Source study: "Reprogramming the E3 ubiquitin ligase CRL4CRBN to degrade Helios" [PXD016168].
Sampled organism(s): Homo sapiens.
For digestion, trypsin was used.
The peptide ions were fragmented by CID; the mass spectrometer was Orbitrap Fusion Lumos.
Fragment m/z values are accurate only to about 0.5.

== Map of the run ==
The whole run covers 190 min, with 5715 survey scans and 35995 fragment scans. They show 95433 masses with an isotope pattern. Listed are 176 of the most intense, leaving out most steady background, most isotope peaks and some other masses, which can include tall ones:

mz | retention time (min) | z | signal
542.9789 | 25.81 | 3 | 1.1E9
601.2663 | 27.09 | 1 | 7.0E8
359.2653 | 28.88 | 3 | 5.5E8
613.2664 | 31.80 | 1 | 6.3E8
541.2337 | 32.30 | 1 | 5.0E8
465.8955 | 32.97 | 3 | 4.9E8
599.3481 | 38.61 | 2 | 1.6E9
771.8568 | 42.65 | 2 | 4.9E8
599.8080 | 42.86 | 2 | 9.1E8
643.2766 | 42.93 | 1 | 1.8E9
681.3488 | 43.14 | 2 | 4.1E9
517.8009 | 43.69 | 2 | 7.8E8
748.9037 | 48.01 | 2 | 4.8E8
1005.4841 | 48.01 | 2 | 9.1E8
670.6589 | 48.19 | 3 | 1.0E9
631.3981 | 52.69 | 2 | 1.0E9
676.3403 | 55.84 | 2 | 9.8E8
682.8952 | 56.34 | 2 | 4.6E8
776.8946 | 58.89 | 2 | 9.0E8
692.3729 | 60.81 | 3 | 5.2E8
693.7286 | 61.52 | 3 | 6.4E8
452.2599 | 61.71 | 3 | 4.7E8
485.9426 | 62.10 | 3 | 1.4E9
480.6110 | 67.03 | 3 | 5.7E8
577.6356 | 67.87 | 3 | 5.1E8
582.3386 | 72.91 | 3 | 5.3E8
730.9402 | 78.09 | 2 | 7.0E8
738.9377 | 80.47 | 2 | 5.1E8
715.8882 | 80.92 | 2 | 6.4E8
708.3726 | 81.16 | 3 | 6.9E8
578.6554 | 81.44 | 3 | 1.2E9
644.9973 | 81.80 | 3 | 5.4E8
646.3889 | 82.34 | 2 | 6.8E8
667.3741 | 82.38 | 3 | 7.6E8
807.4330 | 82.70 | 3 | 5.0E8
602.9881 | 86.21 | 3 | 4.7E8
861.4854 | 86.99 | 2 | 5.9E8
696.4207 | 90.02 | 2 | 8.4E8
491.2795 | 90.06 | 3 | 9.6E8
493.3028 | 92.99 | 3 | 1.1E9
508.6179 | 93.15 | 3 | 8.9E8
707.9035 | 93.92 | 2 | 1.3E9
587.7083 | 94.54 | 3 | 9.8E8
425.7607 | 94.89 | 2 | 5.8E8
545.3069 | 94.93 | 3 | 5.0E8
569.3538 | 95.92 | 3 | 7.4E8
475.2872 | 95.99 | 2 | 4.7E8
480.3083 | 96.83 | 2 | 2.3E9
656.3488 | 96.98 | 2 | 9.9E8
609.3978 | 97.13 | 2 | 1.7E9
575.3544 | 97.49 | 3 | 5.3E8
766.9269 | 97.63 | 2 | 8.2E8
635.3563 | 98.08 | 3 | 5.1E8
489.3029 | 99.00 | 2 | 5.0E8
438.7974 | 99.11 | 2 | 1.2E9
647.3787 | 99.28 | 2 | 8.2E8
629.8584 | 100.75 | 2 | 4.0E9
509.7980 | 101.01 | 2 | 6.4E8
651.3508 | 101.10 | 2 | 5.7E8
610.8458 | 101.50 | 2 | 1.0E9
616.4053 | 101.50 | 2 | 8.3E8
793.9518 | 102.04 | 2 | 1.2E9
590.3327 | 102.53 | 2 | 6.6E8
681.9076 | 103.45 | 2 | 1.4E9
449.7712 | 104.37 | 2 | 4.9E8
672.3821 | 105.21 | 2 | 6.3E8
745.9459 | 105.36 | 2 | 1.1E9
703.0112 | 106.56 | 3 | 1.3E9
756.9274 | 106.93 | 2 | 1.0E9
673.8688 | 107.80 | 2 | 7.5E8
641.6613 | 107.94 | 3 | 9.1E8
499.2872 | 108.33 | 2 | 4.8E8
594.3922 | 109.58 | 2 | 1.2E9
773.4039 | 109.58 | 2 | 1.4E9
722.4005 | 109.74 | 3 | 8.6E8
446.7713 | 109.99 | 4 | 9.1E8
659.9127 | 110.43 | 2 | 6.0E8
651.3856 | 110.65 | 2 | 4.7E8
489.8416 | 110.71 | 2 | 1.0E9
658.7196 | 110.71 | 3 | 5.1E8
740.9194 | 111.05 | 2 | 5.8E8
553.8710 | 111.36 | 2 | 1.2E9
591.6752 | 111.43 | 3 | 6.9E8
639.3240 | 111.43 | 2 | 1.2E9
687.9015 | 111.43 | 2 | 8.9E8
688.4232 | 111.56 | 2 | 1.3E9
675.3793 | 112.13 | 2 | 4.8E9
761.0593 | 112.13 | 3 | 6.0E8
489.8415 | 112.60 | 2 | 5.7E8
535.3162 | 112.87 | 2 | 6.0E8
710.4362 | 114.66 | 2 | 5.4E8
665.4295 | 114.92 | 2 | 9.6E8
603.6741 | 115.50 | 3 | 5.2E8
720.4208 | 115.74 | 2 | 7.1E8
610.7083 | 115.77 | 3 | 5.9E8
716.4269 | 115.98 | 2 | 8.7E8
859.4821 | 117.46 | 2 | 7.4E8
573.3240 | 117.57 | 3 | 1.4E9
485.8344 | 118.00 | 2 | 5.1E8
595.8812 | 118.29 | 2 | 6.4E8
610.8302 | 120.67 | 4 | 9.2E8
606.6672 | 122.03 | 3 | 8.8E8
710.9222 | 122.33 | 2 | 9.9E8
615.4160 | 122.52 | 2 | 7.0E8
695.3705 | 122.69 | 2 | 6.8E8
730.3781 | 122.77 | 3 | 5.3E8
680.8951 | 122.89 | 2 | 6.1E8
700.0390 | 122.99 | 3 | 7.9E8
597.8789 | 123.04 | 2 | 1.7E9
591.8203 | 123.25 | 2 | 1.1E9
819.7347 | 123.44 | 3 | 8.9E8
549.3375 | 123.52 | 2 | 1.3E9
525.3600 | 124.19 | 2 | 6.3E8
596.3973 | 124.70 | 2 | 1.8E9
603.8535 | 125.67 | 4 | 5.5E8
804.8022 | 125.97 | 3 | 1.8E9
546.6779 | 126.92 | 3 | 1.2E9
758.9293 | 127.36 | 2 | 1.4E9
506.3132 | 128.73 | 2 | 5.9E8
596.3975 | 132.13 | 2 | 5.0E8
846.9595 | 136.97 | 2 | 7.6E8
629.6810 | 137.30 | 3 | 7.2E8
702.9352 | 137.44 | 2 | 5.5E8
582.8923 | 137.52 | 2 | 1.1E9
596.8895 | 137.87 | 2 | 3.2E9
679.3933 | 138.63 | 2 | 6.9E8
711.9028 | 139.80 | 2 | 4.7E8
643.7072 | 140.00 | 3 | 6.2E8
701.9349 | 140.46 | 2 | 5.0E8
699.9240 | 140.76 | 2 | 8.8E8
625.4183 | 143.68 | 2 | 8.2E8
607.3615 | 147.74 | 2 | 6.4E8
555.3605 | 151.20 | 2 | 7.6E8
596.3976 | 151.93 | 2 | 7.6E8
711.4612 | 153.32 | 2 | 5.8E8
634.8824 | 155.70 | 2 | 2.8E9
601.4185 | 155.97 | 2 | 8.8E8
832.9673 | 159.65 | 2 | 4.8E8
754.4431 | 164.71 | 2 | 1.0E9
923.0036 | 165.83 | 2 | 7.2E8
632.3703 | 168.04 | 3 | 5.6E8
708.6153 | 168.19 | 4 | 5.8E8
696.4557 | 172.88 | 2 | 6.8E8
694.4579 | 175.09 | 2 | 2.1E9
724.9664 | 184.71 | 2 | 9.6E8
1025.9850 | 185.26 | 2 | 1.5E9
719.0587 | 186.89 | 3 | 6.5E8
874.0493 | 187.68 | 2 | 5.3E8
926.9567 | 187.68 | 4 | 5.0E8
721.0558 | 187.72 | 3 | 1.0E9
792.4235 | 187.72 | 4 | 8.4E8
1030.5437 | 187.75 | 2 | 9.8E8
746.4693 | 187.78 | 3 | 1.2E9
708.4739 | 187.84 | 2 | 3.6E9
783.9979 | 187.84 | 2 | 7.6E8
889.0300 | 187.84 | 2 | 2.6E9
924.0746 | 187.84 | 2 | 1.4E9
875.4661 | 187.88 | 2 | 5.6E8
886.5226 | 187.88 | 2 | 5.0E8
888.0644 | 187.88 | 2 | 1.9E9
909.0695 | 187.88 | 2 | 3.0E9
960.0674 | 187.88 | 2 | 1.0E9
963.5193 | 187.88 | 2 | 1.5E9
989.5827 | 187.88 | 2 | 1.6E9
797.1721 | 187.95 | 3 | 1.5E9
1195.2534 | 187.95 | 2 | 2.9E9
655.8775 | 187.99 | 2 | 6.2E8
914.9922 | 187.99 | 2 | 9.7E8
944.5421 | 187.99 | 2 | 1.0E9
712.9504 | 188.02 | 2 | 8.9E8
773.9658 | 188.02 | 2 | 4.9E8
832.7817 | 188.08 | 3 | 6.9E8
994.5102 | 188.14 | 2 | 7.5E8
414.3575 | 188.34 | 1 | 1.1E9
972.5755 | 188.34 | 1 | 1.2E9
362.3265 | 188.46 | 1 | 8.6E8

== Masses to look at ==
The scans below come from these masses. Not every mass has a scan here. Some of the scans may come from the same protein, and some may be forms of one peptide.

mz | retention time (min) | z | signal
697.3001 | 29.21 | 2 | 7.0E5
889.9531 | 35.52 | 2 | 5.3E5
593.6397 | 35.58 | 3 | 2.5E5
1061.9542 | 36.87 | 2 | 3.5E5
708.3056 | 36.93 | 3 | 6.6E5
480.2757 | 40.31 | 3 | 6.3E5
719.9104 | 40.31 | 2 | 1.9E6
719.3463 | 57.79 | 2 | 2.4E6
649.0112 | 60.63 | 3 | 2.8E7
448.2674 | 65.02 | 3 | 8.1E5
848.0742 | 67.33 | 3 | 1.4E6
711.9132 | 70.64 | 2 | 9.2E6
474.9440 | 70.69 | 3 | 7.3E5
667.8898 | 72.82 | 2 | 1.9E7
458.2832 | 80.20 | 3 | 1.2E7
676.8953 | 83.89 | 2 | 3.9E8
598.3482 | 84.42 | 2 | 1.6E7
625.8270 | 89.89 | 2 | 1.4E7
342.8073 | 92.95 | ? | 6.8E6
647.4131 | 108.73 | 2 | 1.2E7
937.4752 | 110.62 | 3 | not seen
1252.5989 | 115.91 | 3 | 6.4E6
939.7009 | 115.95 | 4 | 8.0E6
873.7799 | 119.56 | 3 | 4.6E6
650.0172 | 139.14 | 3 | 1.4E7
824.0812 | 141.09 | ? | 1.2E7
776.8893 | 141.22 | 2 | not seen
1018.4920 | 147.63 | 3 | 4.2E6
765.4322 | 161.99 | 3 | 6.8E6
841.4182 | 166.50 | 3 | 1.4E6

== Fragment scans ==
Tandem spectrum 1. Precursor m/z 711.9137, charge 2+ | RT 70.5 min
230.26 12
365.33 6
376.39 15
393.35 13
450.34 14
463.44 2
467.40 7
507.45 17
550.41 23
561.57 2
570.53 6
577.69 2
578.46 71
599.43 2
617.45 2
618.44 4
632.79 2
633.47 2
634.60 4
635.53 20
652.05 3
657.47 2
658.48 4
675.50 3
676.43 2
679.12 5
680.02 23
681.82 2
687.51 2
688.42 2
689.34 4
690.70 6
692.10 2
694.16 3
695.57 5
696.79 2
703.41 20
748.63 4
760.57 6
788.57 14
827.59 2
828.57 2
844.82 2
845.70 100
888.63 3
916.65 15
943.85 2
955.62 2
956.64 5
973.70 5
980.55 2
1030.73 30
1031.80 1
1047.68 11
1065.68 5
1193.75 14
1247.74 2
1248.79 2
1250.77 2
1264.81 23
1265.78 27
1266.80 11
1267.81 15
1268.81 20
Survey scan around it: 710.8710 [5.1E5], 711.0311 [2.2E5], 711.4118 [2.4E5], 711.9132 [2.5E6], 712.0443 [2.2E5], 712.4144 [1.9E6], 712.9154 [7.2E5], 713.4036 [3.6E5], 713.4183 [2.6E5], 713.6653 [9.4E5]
Peak identities:
m/z 376.39: y1
m/z 507.45: y2
m/z 635.53: y3
m/z 748.63: y4
m/z 845.70: y5
m/z 973.70: y6
m/z 1030.73: y7
m/z 393.35: b1
m/z 450.34: b2
m/z 578.46: b3
m/z 675.50: b4
m/z 788.57: b5
m/z 916.65: b6
m/z 1047.68: b7
m/z 617.45: y3-H2O
m/z 618.44: y3-NH3
m/z 956.64: y6-NH3
m/z 657.47: b4-H2O
m/z 658.48: b4-NH3
m/z 365.33: a1
m/z 550.41: a3
m/z 760.57: a5
m/z 888.63: a6
m/z 1031.80: y7 M+1
Leading candidate: [+229.1629]-YGQPIQMK[+229.1629]
How sure: 99%
Also possible: n/a
Source protein: Heat shock 70 kDa protein 4L (HSPA4L, O95757)

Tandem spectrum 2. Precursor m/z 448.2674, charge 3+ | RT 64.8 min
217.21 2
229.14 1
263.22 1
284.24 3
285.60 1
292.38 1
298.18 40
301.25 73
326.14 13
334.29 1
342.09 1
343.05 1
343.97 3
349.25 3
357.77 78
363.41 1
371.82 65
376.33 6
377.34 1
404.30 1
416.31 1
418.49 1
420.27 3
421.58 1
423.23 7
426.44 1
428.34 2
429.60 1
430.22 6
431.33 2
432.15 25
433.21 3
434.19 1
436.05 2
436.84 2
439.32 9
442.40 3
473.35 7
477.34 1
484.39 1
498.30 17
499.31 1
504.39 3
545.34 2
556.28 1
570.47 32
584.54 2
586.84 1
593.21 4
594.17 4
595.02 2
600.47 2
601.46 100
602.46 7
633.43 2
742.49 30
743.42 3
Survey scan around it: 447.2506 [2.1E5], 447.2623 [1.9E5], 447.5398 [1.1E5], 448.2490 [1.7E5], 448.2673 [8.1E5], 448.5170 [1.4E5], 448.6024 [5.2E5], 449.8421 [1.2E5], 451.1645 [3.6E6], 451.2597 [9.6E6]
Peak identities:
m/z 376.33: y1
m/z 504.39: y2
m/z 601.46: y3
m/z 301.25: y3++
m/z 423.23: y5++
m/z 498.30: b3
m/z 298.18: b4++
m/z 742.49: b5
m/z 371.82: b5++
m/z 420.27: b6++
m/z 377.34: y1 M+1
m/z 499.31: b3 M+1
m/z 602.46: y3 M+1
m/z 743.42: b5 M+1
Leading candidate: [+229.1629]-GPNPFPQK[+229.1629]
How sure: 98%
Also possible: n/a
Source protein: E3 ubiquitin-protein ligase UBR2 (UBR2, Q8IWV8)

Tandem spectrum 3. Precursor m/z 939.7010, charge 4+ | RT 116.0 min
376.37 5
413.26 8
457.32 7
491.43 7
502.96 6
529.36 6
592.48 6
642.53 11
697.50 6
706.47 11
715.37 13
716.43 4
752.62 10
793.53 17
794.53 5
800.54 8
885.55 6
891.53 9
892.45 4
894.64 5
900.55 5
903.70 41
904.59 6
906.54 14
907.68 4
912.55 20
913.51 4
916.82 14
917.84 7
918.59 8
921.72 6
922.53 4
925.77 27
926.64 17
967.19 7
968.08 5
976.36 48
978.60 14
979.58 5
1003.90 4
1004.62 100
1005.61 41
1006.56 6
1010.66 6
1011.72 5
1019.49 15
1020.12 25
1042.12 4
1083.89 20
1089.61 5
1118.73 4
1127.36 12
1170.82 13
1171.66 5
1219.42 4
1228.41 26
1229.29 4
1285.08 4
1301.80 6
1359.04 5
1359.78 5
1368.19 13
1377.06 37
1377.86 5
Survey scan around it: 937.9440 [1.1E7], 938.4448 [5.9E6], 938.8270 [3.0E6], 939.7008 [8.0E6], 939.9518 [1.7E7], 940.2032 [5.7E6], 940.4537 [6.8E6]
Peak identities:
m/z 376.37: y1
m/z 491.43: y2
m/z 592.48: y3
m/z 706.47: y4
m/z 793.53: y5
m/z 921.72: y6
m/z 978.60: y7
m/z 697.50: y11++
m/z 925.77: y15++
m/z 976.36: y16++
m/z 1019.49: y17++
m/z 1083.89: y18++
m/z 1127.36: y19++
m/z 1170.82: y20++
m/z 1228.41: y21++
m/z 1377.06: y24++
m/z 529.36: b3
m/z 891.53: b6
m/z 1004.62: b7
m/z 1301.80: b10
m/z 752.62: b12++
m/z 903.70: b15++
m/z 1089.61: y8-NH3
m/z 894.64: b15-H2O++
m/z 794.53: y5 M+1
m/z 892.45: b6 M+1
m/z 922.53: y6 M+1
m/z 979.58: y7 M+1
m/z 1005.61: b7 M+1
Leading candidate: [+229.1629]-EAVSDC[+57.0215]IPSLDSSQSTPTEELSSQGQSNTDK[+229.1629]
How sure: 99%
Also possible: n/a
Source protein: Ligand-dependent nuclear receptor corepressor-like protein (LCORL, Q8N3X6)

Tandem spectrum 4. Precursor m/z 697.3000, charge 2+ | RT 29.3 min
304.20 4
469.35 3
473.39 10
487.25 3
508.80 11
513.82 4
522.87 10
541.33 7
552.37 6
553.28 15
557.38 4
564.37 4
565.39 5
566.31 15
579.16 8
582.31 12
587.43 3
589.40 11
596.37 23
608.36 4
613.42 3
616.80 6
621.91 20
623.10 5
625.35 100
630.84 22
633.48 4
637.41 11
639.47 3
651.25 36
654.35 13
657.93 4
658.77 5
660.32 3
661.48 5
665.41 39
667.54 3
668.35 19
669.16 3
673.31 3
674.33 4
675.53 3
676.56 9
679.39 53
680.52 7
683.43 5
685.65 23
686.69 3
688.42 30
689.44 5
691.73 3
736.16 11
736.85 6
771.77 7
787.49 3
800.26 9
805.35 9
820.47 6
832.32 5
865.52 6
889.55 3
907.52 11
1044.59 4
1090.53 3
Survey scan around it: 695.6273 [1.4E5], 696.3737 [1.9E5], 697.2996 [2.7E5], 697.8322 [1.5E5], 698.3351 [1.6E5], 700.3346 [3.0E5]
Peak identities:
m/z 487.25: y4
m/z 805.35: y7
m/z 589.40: b3
m/z 660.32: b4
m/z 820.47: b5
m/z 907.52: b6
m/z 1044.59: b7
m/z 522.87: b7++
m/z 566.31: b8++
m/z 630.84: b9++
m/z 889.55: b6-H2O
m/z 688.42: prec-H2O++
Leading candidate: [+229.1629]-MLDAC[+57.0215]SHSED
How sure: 99%
Also possible: n/a
Source protein: Ubiquitin carboxyl-terminal hydrolase 34 (USP34, Q70CQ2)

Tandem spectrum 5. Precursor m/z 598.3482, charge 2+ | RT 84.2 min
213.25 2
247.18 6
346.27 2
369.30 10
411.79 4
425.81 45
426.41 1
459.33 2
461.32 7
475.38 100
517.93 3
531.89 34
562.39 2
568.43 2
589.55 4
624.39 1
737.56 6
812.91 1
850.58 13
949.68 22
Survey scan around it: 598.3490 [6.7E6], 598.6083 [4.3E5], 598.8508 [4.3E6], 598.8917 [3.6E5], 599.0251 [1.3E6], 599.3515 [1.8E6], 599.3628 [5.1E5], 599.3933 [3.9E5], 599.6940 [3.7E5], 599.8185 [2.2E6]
Peak identities:
m/z 247.18: y2
m/z 346.27: y3
m/z 459.33: y4
m/z 624.39: b3
m/z 737.56: b4
m/z 369.30: b4++
m/z 850.58: b5
m/z 425.81: b5++
m/z 949.68: b6
m/z 475.38: b6++
m/z 531.89: b7++
m/z 589.55: prec-H2O++
Leading candidate: [+229.1629]-HEQILVLD
How sure: 99%
Also possible: n/a
Source protein: Vesicle-associated membrane protein-associated protein A (VAPA, Q9P0L0)

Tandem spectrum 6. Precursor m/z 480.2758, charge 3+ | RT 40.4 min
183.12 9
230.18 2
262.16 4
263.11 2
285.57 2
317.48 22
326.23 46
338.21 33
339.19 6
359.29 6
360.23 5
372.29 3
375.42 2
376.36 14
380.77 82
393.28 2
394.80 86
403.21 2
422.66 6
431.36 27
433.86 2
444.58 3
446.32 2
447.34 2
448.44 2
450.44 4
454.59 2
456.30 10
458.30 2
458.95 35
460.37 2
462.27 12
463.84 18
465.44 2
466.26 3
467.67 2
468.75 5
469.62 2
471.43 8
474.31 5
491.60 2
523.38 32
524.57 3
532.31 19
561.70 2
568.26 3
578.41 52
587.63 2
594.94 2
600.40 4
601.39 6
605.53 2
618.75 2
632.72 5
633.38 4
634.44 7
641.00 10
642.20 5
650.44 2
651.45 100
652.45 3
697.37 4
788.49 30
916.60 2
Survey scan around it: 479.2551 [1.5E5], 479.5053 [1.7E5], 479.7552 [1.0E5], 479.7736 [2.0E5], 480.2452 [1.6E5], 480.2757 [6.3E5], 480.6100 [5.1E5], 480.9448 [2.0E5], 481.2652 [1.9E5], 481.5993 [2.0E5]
Relative to scan 1, the neutral mass is about 15.99 Da heavier. Recurring here: scan 1's b3, b5, b6 and y1. Shifted by that mass: scan 1's y2 to 523.38, y3 to 651.45.
Peak identities:
m/z 376.36: y1
m/z 523.38: y2
m/z 651.45: y3
m/z 326.23: y3++
m/z 431.36: y5++
m/z 578.41: b3
m/z 338.21: b4++
m/z 788.49: b5
m/z 394.80: b5++
m/z 916.60: b6
m/z 458.95: b6++
m/z 532.31: b7++
m/z 359.29: y1-NH3
m/z 633.38: y3-H2O
m/z 634.44: y3-NH3
m/z 524.57: y2 M+1
m/z 652.45: y3 M+1
Leading candidate: [+229.1629]-YGQPIQM[+15.9949]K[+229.1629]
How sure: 99%
Also possible: n/a
Source protein: Heat shock 70 kDa protein 4L (HSPA4L, O95757)

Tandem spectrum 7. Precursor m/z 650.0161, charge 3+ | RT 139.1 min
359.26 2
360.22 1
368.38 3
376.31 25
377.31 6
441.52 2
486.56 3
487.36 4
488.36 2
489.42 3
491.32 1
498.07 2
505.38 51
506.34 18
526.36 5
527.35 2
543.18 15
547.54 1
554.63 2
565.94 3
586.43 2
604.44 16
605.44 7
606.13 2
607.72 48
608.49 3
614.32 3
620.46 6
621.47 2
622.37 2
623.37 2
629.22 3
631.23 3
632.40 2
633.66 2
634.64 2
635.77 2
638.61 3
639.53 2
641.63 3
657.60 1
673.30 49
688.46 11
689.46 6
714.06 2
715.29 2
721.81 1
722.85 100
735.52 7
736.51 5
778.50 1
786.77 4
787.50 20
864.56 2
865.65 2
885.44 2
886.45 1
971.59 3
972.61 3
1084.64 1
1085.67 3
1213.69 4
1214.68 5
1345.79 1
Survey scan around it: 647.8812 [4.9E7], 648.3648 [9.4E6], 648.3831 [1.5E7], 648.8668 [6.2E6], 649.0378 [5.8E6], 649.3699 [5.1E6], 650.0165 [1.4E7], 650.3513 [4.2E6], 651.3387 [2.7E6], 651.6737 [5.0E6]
Peak identities:
m/z 376.31: y1
m/z 505.38: y2
m/z 604.44: y3
m/z 735.52: y4
m/z 368.38: y4++
m/z 489.42: y6++
m/z 688.46: b4
m/z 971.59: b7
m/z 486.56: b7++
m/z 1084.64: b8
m/z 543.18: b8++
m/z 1213.69: b9
m/z 607.72: b9++
m/z 673.30: b10++
m/z 722.85: b11++
m/z 487.36: y2-H2O
m/z 586.43: y3-H2O
m/z 377.31: y1 M+1
m/z 506.34: y2 M+1
m/z 605.44: y3 M+1
m/z 689.46: b4 M+1
m/z 736.51: y4 M+1
Leading candidate: [+229.1629]-ESELPADLEMVEK[+229.1629]
How sure: 99%
Also possible: n/a
Source protein: E3 ubiquitin-protein ligase UBR2 (UBR2, Q8IWV8)

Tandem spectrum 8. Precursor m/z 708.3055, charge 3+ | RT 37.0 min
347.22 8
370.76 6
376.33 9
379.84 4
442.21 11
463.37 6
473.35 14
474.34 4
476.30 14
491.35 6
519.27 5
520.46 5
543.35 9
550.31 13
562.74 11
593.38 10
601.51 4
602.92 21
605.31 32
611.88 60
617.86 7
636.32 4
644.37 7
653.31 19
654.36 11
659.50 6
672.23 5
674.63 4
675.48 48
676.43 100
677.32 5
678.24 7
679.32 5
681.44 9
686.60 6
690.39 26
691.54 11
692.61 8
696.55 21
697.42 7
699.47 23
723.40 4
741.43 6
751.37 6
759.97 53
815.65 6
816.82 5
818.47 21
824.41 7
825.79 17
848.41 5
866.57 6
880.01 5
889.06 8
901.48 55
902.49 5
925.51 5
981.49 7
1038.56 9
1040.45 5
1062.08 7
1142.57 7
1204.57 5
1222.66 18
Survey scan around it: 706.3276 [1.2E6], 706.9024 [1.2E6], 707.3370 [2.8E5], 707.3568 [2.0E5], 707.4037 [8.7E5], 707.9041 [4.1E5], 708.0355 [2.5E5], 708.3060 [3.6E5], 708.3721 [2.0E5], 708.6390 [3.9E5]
Peak identities:
m/z 347.22: y3
m/z 476.30: y4
m/z 605.31: y5
m/z 818.47: y7
m/z 981.49: y8
m/z 491.35: y8++
m/z 1038.56: y9
m/z 1222.66: y11
m/z 611.88: y11++
m/z 741.43: b4
m/z 901.48: b5
m/z 543.35: b7++
m/z 1142.57: b8
m/z 653.31: b9++
m/z 759.97: b11++
m/z 824.41: b12++
m/z 889.06: b13++
m/z 1204.57: y11-H2O
m/z 602.92: y11-H2O++
m/z 636.32: b3-H2O
m/z 723.40: b4-H2O
m/z 644.37: b9-H2O++
m/z 880.01: b13-H2O++
m/z 902.49: b5 M+1
Leading candidate: [+229.1629]-YTC[+57.0215]SC[+57.0215]PSGYNVEEN[+0.9840]GR
How sure: 90%
Also possible: n/a
Source protein: Very low-density lipoprotein receptor (VLDLR, P98155)

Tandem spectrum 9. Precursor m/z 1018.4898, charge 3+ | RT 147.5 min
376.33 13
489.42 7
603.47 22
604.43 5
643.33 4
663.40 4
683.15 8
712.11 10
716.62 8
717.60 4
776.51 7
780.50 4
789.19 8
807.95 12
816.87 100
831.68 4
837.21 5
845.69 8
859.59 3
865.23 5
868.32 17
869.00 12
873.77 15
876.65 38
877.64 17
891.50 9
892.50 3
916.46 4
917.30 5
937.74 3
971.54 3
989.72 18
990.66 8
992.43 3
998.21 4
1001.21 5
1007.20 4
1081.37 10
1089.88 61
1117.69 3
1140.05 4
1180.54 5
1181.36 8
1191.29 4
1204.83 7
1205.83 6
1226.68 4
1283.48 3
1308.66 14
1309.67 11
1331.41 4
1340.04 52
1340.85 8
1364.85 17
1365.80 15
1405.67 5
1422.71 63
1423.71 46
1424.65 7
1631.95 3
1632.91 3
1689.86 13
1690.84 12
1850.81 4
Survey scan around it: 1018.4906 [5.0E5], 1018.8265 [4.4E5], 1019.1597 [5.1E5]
Peak identities:
m/z 376.33: y1
m/z 489.42: y2
m/z 603.47: y3
m/z 716.62: y4
m/z 876.65: y5
m/z 989.72: y6
m/z 1117.69: y7
m/z 1204.83: y8
m/z 1364.85: y9
m/z 683.15: y9++
m/z 1631.95: y12
m/z 816.87: y12++
m/z 873.77: y13++
m/z 937.74: y14++
m/z 663.40: b4
m/z 776.51: b5
m/z 891.50: b6
m/z 1180.54: b8
m/z 1308.66: b9
m/z 1422.71: b10
m/z 712.11: b10++
m/z 789.19: b12++
m/z 1689.86: b13
m/z 845.69: b13++
m/z 1089.88: b17++
m/z 1340.04: b21++
m/z 859.59: y5-NH3
m/z 1405.67: b10-NH3
m/z 916.46: b14-H2O++
m/z 604.43: y3 M+1
m/z 717.60: y4 M+1
m/z 877.64: y5 M+1
m/z 892.50: b6 M+1
m/z 990.66: y6 M+1
m/z 1205.83: y8 M+1
m/z 1309.67: b9 M+1
m/z 1365.80: y9 M+1
m/z 1423.71: b10 M+1
m/z 1632.91: y12 M+1
m/z 1690.84: b13 M+1
Leading candidate: [+229.1629]-TC[+57.0215]GDIDEC[+57.0215]QNPGIC[+57.0215]SQIC[+57.0215]INLK[+229.1629]
How sure: 99%
Also possible: n/a
Source protein: Very low-density lipoprotein receptor (VLDLR, P98155)

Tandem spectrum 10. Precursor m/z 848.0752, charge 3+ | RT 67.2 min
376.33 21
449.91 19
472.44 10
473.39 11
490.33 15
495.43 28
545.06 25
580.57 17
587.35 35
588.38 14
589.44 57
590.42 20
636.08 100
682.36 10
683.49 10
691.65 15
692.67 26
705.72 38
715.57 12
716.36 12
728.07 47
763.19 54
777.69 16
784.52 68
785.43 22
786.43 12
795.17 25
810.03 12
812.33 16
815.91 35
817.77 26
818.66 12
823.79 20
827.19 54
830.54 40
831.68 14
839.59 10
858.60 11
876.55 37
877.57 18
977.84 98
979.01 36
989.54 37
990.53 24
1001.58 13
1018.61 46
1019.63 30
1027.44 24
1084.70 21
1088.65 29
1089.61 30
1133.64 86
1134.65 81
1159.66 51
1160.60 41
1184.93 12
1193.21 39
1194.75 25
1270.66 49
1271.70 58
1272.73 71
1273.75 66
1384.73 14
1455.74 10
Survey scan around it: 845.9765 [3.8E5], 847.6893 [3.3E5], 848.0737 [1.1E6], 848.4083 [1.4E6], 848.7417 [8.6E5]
Peak identities:
m/z 376.33: y1
m/z 490.33: y2
m/z 589.44: y3
m/z 858.60: y6
m/z 1018.61: y7
m/z 1133.64: y8
m/z 1270.66: y9
m/z 636.08: y9++
m/z 692.67: y10++
m/z 728.07: y11++
m/z 777.69: y12++
m/z 472.44: b2
m/z 587.35: b3
m/z 876.55: b5
m/z 989.54: b6
m/z 495.43: b6++
m/z 1088.65: b7
m/z 1159.66: b8
m/z 1272.73: b9
m/z 705.72: b10++
m/z 763.19: b11++
m/z 977.84: b15++
m/z 473.39: y2-NH3
m/z 1001.58: y7-NH3
m/z 683.49: y10-H2O++
m/z 588.38: b3 M+1
m/z 590.42: y3 M+1
m/z 877.57: b5 M+1
m/z 990.53: b6 M+1
m/z 1019.63: y7 M+1
m/z 1160.60: b8 M+1
m/z 1273.75: b9 M+1
Leading candidate: [+229.1629]-NQDEC[+57.0215]IVALHDC[+57.0215]N[-17.0265]GDVNK[+229.1629]
How sure: 70%
Also possible: n/a
Source protein: Ubiquitin-associated protein 2 (UBAP2, Q5T6F2), if the peptide is right

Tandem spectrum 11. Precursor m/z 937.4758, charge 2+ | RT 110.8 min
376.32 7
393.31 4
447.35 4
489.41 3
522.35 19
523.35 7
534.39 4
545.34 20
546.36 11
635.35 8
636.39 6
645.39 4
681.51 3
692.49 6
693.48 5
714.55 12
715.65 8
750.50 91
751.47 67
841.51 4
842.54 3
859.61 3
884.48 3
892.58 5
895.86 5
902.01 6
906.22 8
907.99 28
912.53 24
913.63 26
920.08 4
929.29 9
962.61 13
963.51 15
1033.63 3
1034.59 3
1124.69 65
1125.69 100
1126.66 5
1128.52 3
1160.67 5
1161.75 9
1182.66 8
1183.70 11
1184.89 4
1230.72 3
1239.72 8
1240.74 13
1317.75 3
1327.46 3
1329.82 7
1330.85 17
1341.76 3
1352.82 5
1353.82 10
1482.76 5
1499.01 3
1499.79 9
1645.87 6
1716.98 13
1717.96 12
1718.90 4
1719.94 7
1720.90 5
Peak identities:
m/z 376.32: y1
m/z 447.35: y2
m/z 534.39: y3
m/z 681.51: y4
m/z 841.51: y5
m/z 912.53: y6
m/z 1124.69: y8
m/z 1239.72: y9
m/z 1352.82: y10
m/z 393.31: b1
m/z 522.35: b2
m/z 635.35: b3
m/z 750.50: b4
m/z 962.61: b6
m/z 1033.63: b7
m/z 523.35: b2 M+1
m/z 842.54: y5 M+1
Leading candidate: [+229.1629]-YQ[+0.9840]IDPDAC[+57.0215]FSAK[+229.1629]
How sure: 99%
Also possible: n/a
Source protein: Non-selective voltage-gated ion channel VDAC1 (VDAC1, P21796)

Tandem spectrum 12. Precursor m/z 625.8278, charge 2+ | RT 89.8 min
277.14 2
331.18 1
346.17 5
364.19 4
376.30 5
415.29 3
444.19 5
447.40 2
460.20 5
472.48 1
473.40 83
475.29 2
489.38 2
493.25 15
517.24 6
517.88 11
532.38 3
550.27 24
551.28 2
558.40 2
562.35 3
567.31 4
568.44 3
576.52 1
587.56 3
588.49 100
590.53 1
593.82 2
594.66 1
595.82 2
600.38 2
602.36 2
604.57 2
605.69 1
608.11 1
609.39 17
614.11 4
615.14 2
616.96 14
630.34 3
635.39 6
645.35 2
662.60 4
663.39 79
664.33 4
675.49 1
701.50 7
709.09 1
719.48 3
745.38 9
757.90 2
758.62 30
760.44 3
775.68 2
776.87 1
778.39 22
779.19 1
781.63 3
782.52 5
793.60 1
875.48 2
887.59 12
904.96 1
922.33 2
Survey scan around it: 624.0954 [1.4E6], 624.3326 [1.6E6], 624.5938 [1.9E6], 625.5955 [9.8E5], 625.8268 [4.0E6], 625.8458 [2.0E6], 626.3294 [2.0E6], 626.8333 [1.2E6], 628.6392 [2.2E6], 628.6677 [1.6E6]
Peak identities: no assignments
Leading candidate: no peptide assigned

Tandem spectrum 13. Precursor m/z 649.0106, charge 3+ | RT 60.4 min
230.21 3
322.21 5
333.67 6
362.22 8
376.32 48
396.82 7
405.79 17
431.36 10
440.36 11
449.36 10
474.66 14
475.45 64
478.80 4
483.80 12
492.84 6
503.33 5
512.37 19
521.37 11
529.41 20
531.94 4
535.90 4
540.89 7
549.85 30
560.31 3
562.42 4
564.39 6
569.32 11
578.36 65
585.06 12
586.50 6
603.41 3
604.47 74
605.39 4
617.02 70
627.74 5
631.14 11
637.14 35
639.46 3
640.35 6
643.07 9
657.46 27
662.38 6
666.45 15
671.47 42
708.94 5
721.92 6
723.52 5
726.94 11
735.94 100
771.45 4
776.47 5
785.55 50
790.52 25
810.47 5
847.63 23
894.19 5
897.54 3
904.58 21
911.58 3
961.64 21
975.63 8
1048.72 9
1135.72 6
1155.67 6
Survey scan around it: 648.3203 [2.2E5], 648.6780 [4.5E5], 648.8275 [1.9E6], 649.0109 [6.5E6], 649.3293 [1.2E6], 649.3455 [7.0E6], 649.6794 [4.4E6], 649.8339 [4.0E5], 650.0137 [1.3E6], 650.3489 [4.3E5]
Peak identities:
m/z 376.32: y1
m/z 475.45: y2
m/z 604.47: y3
m/z 790.52: y4
m/z 847.63: y5
m/z 904.58: y6
m/z 961.64: y7
m/z 1048.72: y8
m/z 1135.72: y9
m/z 640.35: y11++
m/z 708.94: y12++
m/z 529.41: b3
m/z 666.45: b4
m/z 723.52: b5
m/z 362.22: b5++
m/z 810.47: b6
m/z 405.79: b6++
m/z 897.54: b7
m/z 449.36: b7++
m/z 492.84: b8++
m/z 521.37: b9++
m/z 549.85: b10++
m/z 1155.67: b11
m/z 578.36: b11++
m/z 671.47: b12++
m/z 735.94: b13++
m/z 785.55: b14++
m/z 586.50: y3-H2O
m/z 440.36: b7-H2O++
m/z 483.80: b8-H2O++
m/z 540.89: b10-H2O++
m/z 569.32: b11-H2O++
m/z 662.38: b12-H2O++
m/z 726.94: b13-H2O++
m/z 776.47: b14-H2O++
m/z 512.37: b9-H2O++ or b3-NH3
m/z 643.07: prec-H2O+++
m/z 605.39: y3 M+1
Leading candidate: [+229.1629]-LADHGSSSGGGWEVK[+229.1629]
How sure: 99%
Also possible: n/a
Source protein: Isoform 5 of RNA-binding protein 10 (RBM10, P98175-5)

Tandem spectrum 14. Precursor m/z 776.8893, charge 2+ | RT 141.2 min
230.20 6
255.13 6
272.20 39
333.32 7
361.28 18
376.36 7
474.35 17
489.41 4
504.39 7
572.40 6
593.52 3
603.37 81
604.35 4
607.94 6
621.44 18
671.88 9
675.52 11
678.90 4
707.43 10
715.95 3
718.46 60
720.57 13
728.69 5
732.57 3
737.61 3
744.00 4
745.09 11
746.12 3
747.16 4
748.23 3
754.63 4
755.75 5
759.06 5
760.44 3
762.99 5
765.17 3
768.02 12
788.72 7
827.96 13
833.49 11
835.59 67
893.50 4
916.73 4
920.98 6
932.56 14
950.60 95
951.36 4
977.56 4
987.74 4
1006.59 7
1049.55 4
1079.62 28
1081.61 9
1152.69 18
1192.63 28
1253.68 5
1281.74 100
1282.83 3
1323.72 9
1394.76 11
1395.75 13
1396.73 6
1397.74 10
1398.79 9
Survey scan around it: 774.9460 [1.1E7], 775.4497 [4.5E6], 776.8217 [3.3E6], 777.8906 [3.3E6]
Peak identities:
m/z 272.20: y2
m/z 603.37: y5
m/z 718.46: y6
m/z 833.49: y7
m/z 932.56: y8
m/z 1079.62: y9
m/z 1192.63: y10
m/z 361.28: b1
m/z 474.35: b2
m/z 621.44: b3
m/z 720.57: b4
m/z 835.59: b5
m/z 950.60: b6
m/z 1081.61: b7
m/z 1152.69: b8
m/z 1281.74: b9
m/z 333.32: a1
m/z 593.52: a3
m/z 1253.68: a9
m/z 768.02: prec-H2O++
m/z 604.35: y5 M+1
m/z 1282.83: b9 M+1
Leading candidate: [+229.1629]-MLFVDDMAEPR
How sure: 99%
Also possible: n/a
Source protein: Cell cycle and apoptosis regulator protein 2 (CCAR2, Q8N163)

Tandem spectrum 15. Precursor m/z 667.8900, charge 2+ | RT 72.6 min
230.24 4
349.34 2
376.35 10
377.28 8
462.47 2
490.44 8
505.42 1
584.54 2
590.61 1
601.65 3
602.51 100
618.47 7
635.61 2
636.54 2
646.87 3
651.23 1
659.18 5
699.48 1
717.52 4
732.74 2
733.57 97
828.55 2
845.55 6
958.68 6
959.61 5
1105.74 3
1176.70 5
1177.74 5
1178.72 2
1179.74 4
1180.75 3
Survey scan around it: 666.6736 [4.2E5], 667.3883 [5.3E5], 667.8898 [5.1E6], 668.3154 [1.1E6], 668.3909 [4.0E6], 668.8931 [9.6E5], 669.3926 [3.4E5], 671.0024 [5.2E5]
Peak identities:
m/z 376.35: y1
m/z 505.42: y2
m/z 602.51: y3
m/z 717.52: y4
m/z 845.55: y5
m/z 958.68: y6
m/z 490.44: b2
m/z 618.47: b3
m/z 733.57: b4
m/z 959.61: b6
m/z 699.48: y4-H2O
m/z 828.55: y5-NH3
m/z 601.65: b3-NH3
m/z 349.34: a1
m/z 462.47: a2
m/z 659.18: prec-H2O++
Leading candidate: [+229.1629]-FIQDPEK[+229.1629]
How sure: 99%
Also possible: n/a
Source protein: E3 ubiquitin-protein ligase UBR2 (UBR2, Q8IWV8)

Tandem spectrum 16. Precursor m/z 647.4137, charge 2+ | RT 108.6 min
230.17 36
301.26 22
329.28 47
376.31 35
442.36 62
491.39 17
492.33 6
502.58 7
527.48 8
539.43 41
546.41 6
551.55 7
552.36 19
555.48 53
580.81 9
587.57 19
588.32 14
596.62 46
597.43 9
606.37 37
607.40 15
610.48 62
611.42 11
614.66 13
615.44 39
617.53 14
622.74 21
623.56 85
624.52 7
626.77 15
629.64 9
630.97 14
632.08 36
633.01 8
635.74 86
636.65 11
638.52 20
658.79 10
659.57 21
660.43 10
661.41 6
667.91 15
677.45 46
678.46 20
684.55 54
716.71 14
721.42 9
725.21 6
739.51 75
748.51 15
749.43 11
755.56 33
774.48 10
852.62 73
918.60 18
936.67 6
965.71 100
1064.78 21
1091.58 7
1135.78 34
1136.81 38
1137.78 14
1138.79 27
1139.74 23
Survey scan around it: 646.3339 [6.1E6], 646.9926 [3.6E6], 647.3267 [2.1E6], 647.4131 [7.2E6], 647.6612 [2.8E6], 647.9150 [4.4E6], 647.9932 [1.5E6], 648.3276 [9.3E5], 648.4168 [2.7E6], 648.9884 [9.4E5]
Peak identities:
m/z 376.31: y1
m/z 539.43: y2
m/z 610.48: y3
m/z 739.51: y4
m/z 852.62: y5
m/z 965.71: y6
m/z 329.28: b1
m/z 442.36: b2
m/z 555.48: b3
m/z 684.55: b4
m/z 755.56: b5
m/z 918.60: b6
m/z 301.26: a1
m/z 527.48: a3
m/z 638.52: prec-H2O++
m/z 611.42: y3 M+1
Leading candidate: [+229.1629]-VLIEAYK[+229.1629]
How sure: 95%
Also possible: n/a
Source protein: E3 ubiquitin-protein ligase UBR2 (UBR2, Q8IWV8)

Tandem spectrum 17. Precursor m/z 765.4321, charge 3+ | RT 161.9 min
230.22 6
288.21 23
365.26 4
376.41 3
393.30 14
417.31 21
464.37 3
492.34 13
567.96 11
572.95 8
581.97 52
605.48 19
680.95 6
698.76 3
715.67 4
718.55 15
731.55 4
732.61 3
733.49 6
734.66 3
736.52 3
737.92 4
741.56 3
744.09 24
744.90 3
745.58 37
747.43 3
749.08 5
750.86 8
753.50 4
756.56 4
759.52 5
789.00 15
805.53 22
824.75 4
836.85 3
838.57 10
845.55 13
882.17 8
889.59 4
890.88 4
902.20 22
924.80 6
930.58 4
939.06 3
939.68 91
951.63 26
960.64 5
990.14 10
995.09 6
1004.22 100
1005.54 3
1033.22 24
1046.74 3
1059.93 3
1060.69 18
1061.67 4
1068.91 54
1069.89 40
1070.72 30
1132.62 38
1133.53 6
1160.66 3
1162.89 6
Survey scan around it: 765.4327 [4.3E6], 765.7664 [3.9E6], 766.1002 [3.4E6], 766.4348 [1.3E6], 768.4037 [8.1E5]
Peak identities:
m/z 288.21: y2
m/z 417.31: y3
m/z 1132.62: y9
m/z 789.00: y11++
m/z 845.55: y12++
m/z 902.20: y13++
m/z 951.63: y14++
m/z 393.30: b1
m/z 492.34: b2
m/z 605.48: b3
m/z 718.55: b4
m/z 1162.89: b6
m/z 581.97: b6++
m/z 680.95: b8++
m/z 838.57: b10++
m/z 882.17: b11++
m/z 939.68: b12++
m/z 1004.22: b13++
m/z 1060.69: b14++
m/z 930.58: b12-H2O++
m/z 365.26: a1
m/z 464.37: a2
m/z 745.58: y10++ or b9++
m/z 805.53: b5 or y6
m/z 1133.53: y9 M+1
Leading candidate: [+229.1629]-YVLISK[+229.1629]PTEWSDELR
How sure: 99%
Also possible: n/a
Source protein: E3 ubiquitin-protein ligase UBR2 (UBR2, Q8IWV8)

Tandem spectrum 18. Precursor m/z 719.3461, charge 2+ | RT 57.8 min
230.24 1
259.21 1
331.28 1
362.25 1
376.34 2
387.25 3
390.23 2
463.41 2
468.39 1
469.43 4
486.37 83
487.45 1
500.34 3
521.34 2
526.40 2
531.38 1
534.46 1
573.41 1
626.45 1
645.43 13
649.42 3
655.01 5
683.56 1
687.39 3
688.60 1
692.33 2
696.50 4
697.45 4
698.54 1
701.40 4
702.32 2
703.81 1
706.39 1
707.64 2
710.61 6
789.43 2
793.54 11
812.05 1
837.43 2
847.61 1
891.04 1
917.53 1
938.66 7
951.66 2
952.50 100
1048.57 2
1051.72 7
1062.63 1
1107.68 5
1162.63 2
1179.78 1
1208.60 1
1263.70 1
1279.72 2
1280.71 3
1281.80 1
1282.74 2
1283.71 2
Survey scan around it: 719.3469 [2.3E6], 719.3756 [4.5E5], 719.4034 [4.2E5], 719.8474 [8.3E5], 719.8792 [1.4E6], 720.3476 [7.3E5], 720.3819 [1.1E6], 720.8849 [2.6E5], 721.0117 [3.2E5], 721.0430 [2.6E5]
Peak identities:
m/z 486.37: y4
m/z 390.23: b1
m/z 649.42: b3
m/z 837.43: b5
m/z 952.50: b6
m/z 469.43: y4-NH3
m/z 710.61: prec-H2O++
m/z 487.45: y4 M+1
Leading candidate: [+229.1629]-C[+57.0215]MQGMDPITR
How sure: 99%
Also possible: n/a
Source protein: E3 ubiquitin-protein ligase UBR2 (UBR2, Q8IWV8)

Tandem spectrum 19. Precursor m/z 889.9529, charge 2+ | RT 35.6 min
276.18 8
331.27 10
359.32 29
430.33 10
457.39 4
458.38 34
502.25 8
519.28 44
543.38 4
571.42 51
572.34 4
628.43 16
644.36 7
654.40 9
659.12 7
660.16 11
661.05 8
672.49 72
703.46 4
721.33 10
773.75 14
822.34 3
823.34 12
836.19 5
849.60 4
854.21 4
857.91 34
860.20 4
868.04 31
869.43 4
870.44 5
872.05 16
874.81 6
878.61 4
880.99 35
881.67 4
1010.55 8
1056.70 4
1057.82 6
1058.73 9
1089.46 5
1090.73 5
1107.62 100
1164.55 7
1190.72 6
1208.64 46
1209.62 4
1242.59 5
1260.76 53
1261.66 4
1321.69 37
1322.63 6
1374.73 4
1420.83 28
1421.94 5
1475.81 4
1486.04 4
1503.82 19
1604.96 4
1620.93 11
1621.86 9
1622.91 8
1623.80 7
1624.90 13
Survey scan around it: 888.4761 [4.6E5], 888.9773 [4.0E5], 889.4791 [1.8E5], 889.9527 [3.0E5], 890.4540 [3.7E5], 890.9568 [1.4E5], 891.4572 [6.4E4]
Peak identities:
m/z 276.18: y2
m/z 519.28: y4
m/z 721.33: y6
m/z 822.34: y7
m/z 1010.55: y9
m/z 1107.62: y10
m/z 1208.64: y11
m/z 1321.69: y12
m/z 1420.83: y13
m/z 359.32: b1
m/z 458.38: b2
m/z 571.42: b3
m/z 672.49: b4
m/z 1058.73: b8
m/z 1260.76: b10
m/z 1374.73: b11
m/z 1503.82: b12
m/z 1604.96: b13
m/z 502.25: y4-NH3
m/z 703.46: y6-H2O
m/z 1190.72: y11-H2O
m/z 654.40: b4-H2O
m/z 1242.59: b10-H2O
m/z 331.27: a1
m/z 430.33: a2
m/z 543.38: a3
m/z 1475.81: a12
m/z 880.99: prec-H2O++
m/z 572.34: b3 M+1
m/z 1209.62: y11 M+1
m/z 1261.66: b10 M+1
m/z 1322.63: y12 M+1
m/z 1421.94: y13 M+1
Leading candidate: [+229.1629]-EVLTPTSTSDNETR
How sure: 99%
Also possible: n/a
Source protein: Ubiquitin carboxyl-terminal hydrolase 34 (USP34, Q70CQ2)

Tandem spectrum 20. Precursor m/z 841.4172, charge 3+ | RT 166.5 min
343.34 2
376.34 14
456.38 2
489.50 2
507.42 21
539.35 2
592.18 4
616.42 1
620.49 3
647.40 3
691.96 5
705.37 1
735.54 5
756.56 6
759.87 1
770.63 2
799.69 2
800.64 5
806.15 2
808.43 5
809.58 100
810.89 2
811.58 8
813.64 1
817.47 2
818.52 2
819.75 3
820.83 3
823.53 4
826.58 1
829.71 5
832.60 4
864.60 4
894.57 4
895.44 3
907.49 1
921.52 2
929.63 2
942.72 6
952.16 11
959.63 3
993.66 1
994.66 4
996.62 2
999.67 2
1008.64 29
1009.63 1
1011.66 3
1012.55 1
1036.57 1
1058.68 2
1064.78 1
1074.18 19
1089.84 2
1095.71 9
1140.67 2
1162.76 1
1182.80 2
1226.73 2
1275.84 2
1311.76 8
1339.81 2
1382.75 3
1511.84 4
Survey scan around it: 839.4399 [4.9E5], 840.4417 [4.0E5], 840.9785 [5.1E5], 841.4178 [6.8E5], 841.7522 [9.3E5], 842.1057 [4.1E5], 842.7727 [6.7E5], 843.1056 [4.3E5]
Peak identities:
m/z 376.34: y1
m/z 507.42: y2
m/z 620.49: y3
m/z 735.54: y4
m/z 864.60: y5
m/z 1011.66: y6
m/z 808.43: b6
m/z 996.62: b8
m/z 1095.71: b9
m/z 1182.80: b10
m/z 1311.76: b11
m/z 1382.75: b12
m/z 691.96: b12++
m/z 1511.84: b13
m/z 756.56: b13++
m/z 894.57: b15++
m/z 952.16: b16++
m/z 1008.64: b17++
m/z 1074.18: b18++
m/z 539.35: b9-H2O++
m/z 647.40: b11-H2O++
m/z 1012.55: y6 M+1
Leading candidate: [+229.1629]-DS[+27.9949]GPPPSTVSEAEFEDIMK[+229.1629]
How sure: 45%
Also possible: [+229.1629]-DSGPPPS[+27.9949]TVSEAEFEDIMK[+229.1629] (confidence 30%)
Source protein: Cleavage and polyadenylation specificity factor subunit 7 (CPSF7, Q8N684), if the peptide is right

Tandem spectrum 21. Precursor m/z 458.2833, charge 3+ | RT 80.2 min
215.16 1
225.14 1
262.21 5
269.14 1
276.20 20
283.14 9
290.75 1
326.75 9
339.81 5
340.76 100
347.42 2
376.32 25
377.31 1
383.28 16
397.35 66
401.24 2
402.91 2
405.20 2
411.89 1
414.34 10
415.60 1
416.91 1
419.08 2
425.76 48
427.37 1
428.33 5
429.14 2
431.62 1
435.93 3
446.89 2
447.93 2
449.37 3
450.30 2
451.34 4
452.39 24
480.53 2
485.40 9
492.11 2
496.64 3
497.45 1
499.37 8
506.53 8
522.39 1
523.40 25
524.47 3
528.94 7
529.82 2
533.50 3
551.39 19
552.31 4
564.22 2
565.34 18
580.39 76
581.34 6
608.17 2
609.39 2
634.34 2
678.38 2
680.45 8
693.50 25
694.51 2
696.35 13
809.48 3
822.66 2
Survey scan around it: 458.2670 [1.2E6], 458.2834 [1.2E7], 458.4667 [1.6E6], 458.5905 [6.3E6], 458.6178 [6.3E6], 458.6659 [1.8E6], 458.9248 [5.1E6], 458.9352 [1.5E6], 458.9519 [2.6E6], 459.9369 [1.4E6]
Peak identities:
m/z 376.32: y1
m/z 523.40: y2
m/z 262.21: y2++
m/z 580.39: y3
m/z 693.50: y4
m/z 347.42: y4++
m/z 414.34: b2
m/z 551.39: b3
m/z 276.20: b3++
m/z 680.45: b4
m/z 340.76: b4++
m/z 397.35: b5++
m/z 425.76: b6++
m/z 499.37: b7++
m/z 452.39: prec-H2O+++
m/z 377.31: y1 M+1
m/z 524.47: y2 M+1
m/z 552.31: b3 M+1
m/z 581.34: y3 M+1
m/z 694.51: y4 M+1
Leading candidate: [+229.1629]-ALHELGFK[+229.1629]
How sure: 99%
Also possible: n/a
Source protein: Ubiquitin carboxyl-terminal hydrolase 34 (USP34, Q70CQ2)

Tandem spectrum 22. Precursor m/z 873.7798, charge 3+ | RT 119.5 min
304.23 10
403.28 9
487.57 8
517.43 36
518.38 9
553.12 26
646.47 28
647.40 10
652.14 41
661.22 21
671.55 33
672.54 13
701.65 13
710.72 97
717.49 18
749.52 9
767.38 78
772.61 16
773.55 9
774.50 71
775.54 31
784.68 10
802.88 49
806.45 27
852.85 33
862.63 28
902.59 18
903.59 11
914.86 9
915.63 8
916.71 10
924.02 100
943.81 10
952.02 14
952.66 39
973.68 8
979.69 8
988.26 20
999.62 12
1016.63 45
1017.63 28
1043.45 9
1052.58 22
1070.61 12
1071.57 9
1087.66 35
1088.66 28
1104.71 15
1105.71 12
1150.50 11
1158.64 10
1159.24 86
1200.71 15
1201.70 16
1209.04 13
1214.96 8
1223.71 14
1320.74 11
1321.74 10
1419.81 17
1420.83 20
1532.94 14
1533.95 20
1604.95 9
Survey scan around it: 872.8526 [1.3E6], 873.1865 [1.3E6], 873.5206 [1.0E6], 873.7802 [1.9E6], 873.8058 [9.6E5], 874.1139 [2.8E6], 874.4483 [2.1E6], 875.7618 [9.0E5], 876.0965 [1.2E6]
Peak identities:
m/z 304.23: y2
m/z 403.28: y3
m/z 517.43: y4
m/z 646.47: y5
m/z 717.49: y6
m/z 774.50: y7
m/z 902.59: y8
m/z 1016.63: y9
m/z 1087.66: y10
m/z 1200.71: y11
m/z 852.85: y16++
m/z 671.55: b4
m/z 772.61: b5
m/z 916.71: b7
m/z 973.68: b8
m/z 487.57: b8++
m/z 1104.71: b9
m/z 553.12: b9++
m/z 1320.74: b11
m/z 661.22: b11++
m/z 1419.81: b12
m/z 710.72: b12++
m/z 1532.94: b13
m/z 767.38: b13++
m/z 802.88: b14++
m/z 952.02: b17++
m/z 1158.64: b21++
m/z 999.62: y9-NH3
m/z 1070.61: y10-NH3
m/z 749.52: y14-H2O++
m/z 652.14: b11-H2O++
m/z 701.65: b12-H2O++
m/z 1214.96: b22-NH3++
m/z 518.38: y4 M+1
m/z 647.40: y5 M+1
m/z 672.54: b4 M+1
m/z 773.55: b5 M+1
m/z 775.54: y7 M+1
m/z 903.59: y8 M+1
m/z 1017.63: y9 M+1
m/z 1071.57: y10-NH3 M+1
m/z 1088.66: y10 M+1
m/z 1105.71: b9 M+1
m/z 1321.74: b11 M+1
Leading candidate: [+229.1629]-LQTVTGSGMSEVIANQGAENVER
How sure: 99%
Also possible: n/a
Source protein: Exportin-T (XPOT, O43592)

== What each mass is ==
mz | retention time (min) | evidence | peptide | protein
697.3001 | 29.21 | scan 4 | [+229.1629]-MLDAC[+57.0215]SHSED | USP34
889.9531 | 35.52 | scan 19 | [+229.1629]-EVLTPTSTSDNETR | USP34
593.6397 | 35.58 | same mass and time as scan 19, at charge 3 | [+229.1629]-EVLTPTSTSDNETR | USP34
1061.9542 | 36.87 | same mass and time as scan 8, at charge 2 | [+229.1629]-YTC[+57.0215]SC[+57.0215]PSGYNVEEN[+0.9840]GR | VLDLR
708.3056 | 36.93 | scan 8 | [+229.1629]-YTC[+57.0215]SC[+57.0215]PSGYNVEEN[+0.9840]GR | VLDLR
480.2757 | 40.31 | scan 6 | [+229.1629]-YGQPIQM[+15.9949]K[+229.1629] | HSPA4L
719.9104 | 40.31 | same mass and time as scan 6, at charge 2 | [+229.1629]-YGQPIQM[+15.9949]K[+229.1629] | HSPA4L
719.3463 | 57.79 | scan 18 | [+229.1629]-C[+57.0215]MQGMDPITR | UBR2
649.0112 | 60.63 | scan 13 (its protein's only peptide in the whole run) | [+229.1629]-LADHGSSSGGGWEVK[+229.1629] | RBM10 (rests on one peptide)
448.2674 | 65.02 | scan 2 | [+229.1629]-GPNPFPQK[+229.1629] | UBR2
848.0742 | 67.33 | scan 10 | [+229.1629]-NQDEC[+57.0215]IVALHDC[+57.0215]N[-17.0265]GDVNK[+229.1629] (uncertain) | UBAP2, if the peptide is right
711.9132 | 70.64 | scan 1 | [+229.1629]-YGQPIQMK[+229.1629] | HSPA4L
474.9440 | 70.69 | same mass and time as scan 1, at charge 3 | [+229.1629]-YGQPIQMK[+229.1629] | HSPA4L
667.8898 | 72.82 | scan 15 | [+229.1629]-FIQDPEK[+229.1629] | UBR2
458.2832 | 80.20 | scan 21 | [+229.1629]-ALHELGFK[+229.1629] | USP34
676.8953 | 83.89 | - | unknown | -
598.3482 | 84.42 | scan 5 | [+229.1629]-HEQILVLD | VAPA
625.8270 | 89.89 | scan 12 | unknown | -
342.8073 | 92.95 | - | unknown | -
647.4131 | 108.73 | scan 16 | [+229.1629]-VLIEAYK[+229.1629] | UBR2
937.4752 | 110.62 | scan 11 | [+229.1629]-YQ[+0.9840]IDPDAC[+57.0215]FSAK[+229.1629] | VDAC1
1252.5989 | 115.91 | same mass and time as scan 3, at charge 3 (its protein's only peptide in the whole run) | [+229.1629]-EAVSDC[+57.0215]IPSLDSSQSTPTEELSSQGQSNTDK[+229.1629] | LCORL (rests on one peptide)
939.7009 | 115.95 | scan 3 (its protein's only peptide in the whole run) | [+229.1629]-EAVSDC[+57.0215]IPSLDSSQSTPTEELSSQGQSNTDK[+229.1629] | LCORL (rests on one peptide)
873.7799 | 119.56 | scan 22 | [+229.1629]-LQTVTGSGMSEVIANQGAENVER | XPOT
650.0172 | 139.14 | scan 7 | [+229.1629]-ESELPADLEMVEK[+229.1629] | UBR2
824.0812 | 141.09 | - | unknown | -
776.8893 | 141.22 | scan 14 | [+229.1629]-MLFVDDMAEPR | CCAR2
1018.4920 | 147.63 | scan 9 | [+229.1629]-TC[+57.0215]GDIDEC[+57.0215]QNPGIC[+57.0215]SQIC[+57.0215]INLK[+229.1629] | VLDLR
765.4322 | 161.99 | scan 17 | [+229.1629]-YVLISK[+229.1629]PTEWSDELR | UBR2
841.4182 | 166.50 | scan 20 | [+229.1629]-DS[+27.9949]GPPPSTVSEAEFEDIMK[+229.1629] (only a guess) | CPSF7, if the peptide is right

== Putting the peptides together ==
- Scans 2, 7, 15, 16, 17 and 18: 6 peptides of E3 ubiquitin-protein ligase UBR2 (UBR2, Q8IWV8). These scans cover residues 53-60, 211-223, 483-497, 513-522, 561-567 and 1143-1149 of its 1755 residues.
- Scans 4, 19 and 21: 3 peptides of Ubiquitin carboxyl-terminal hydrolase 34 (USP34, Q70CQ2). These scans cover residues 691-700, 1296-1303 and 3378-3391 of its 3546 residues.
- Scans 8 and 9: 2 peptides of Very low-density lipoprotein receptor (VLDLR, P98155). These scans cover residues 393-414 and 732-747 of its 873 residues.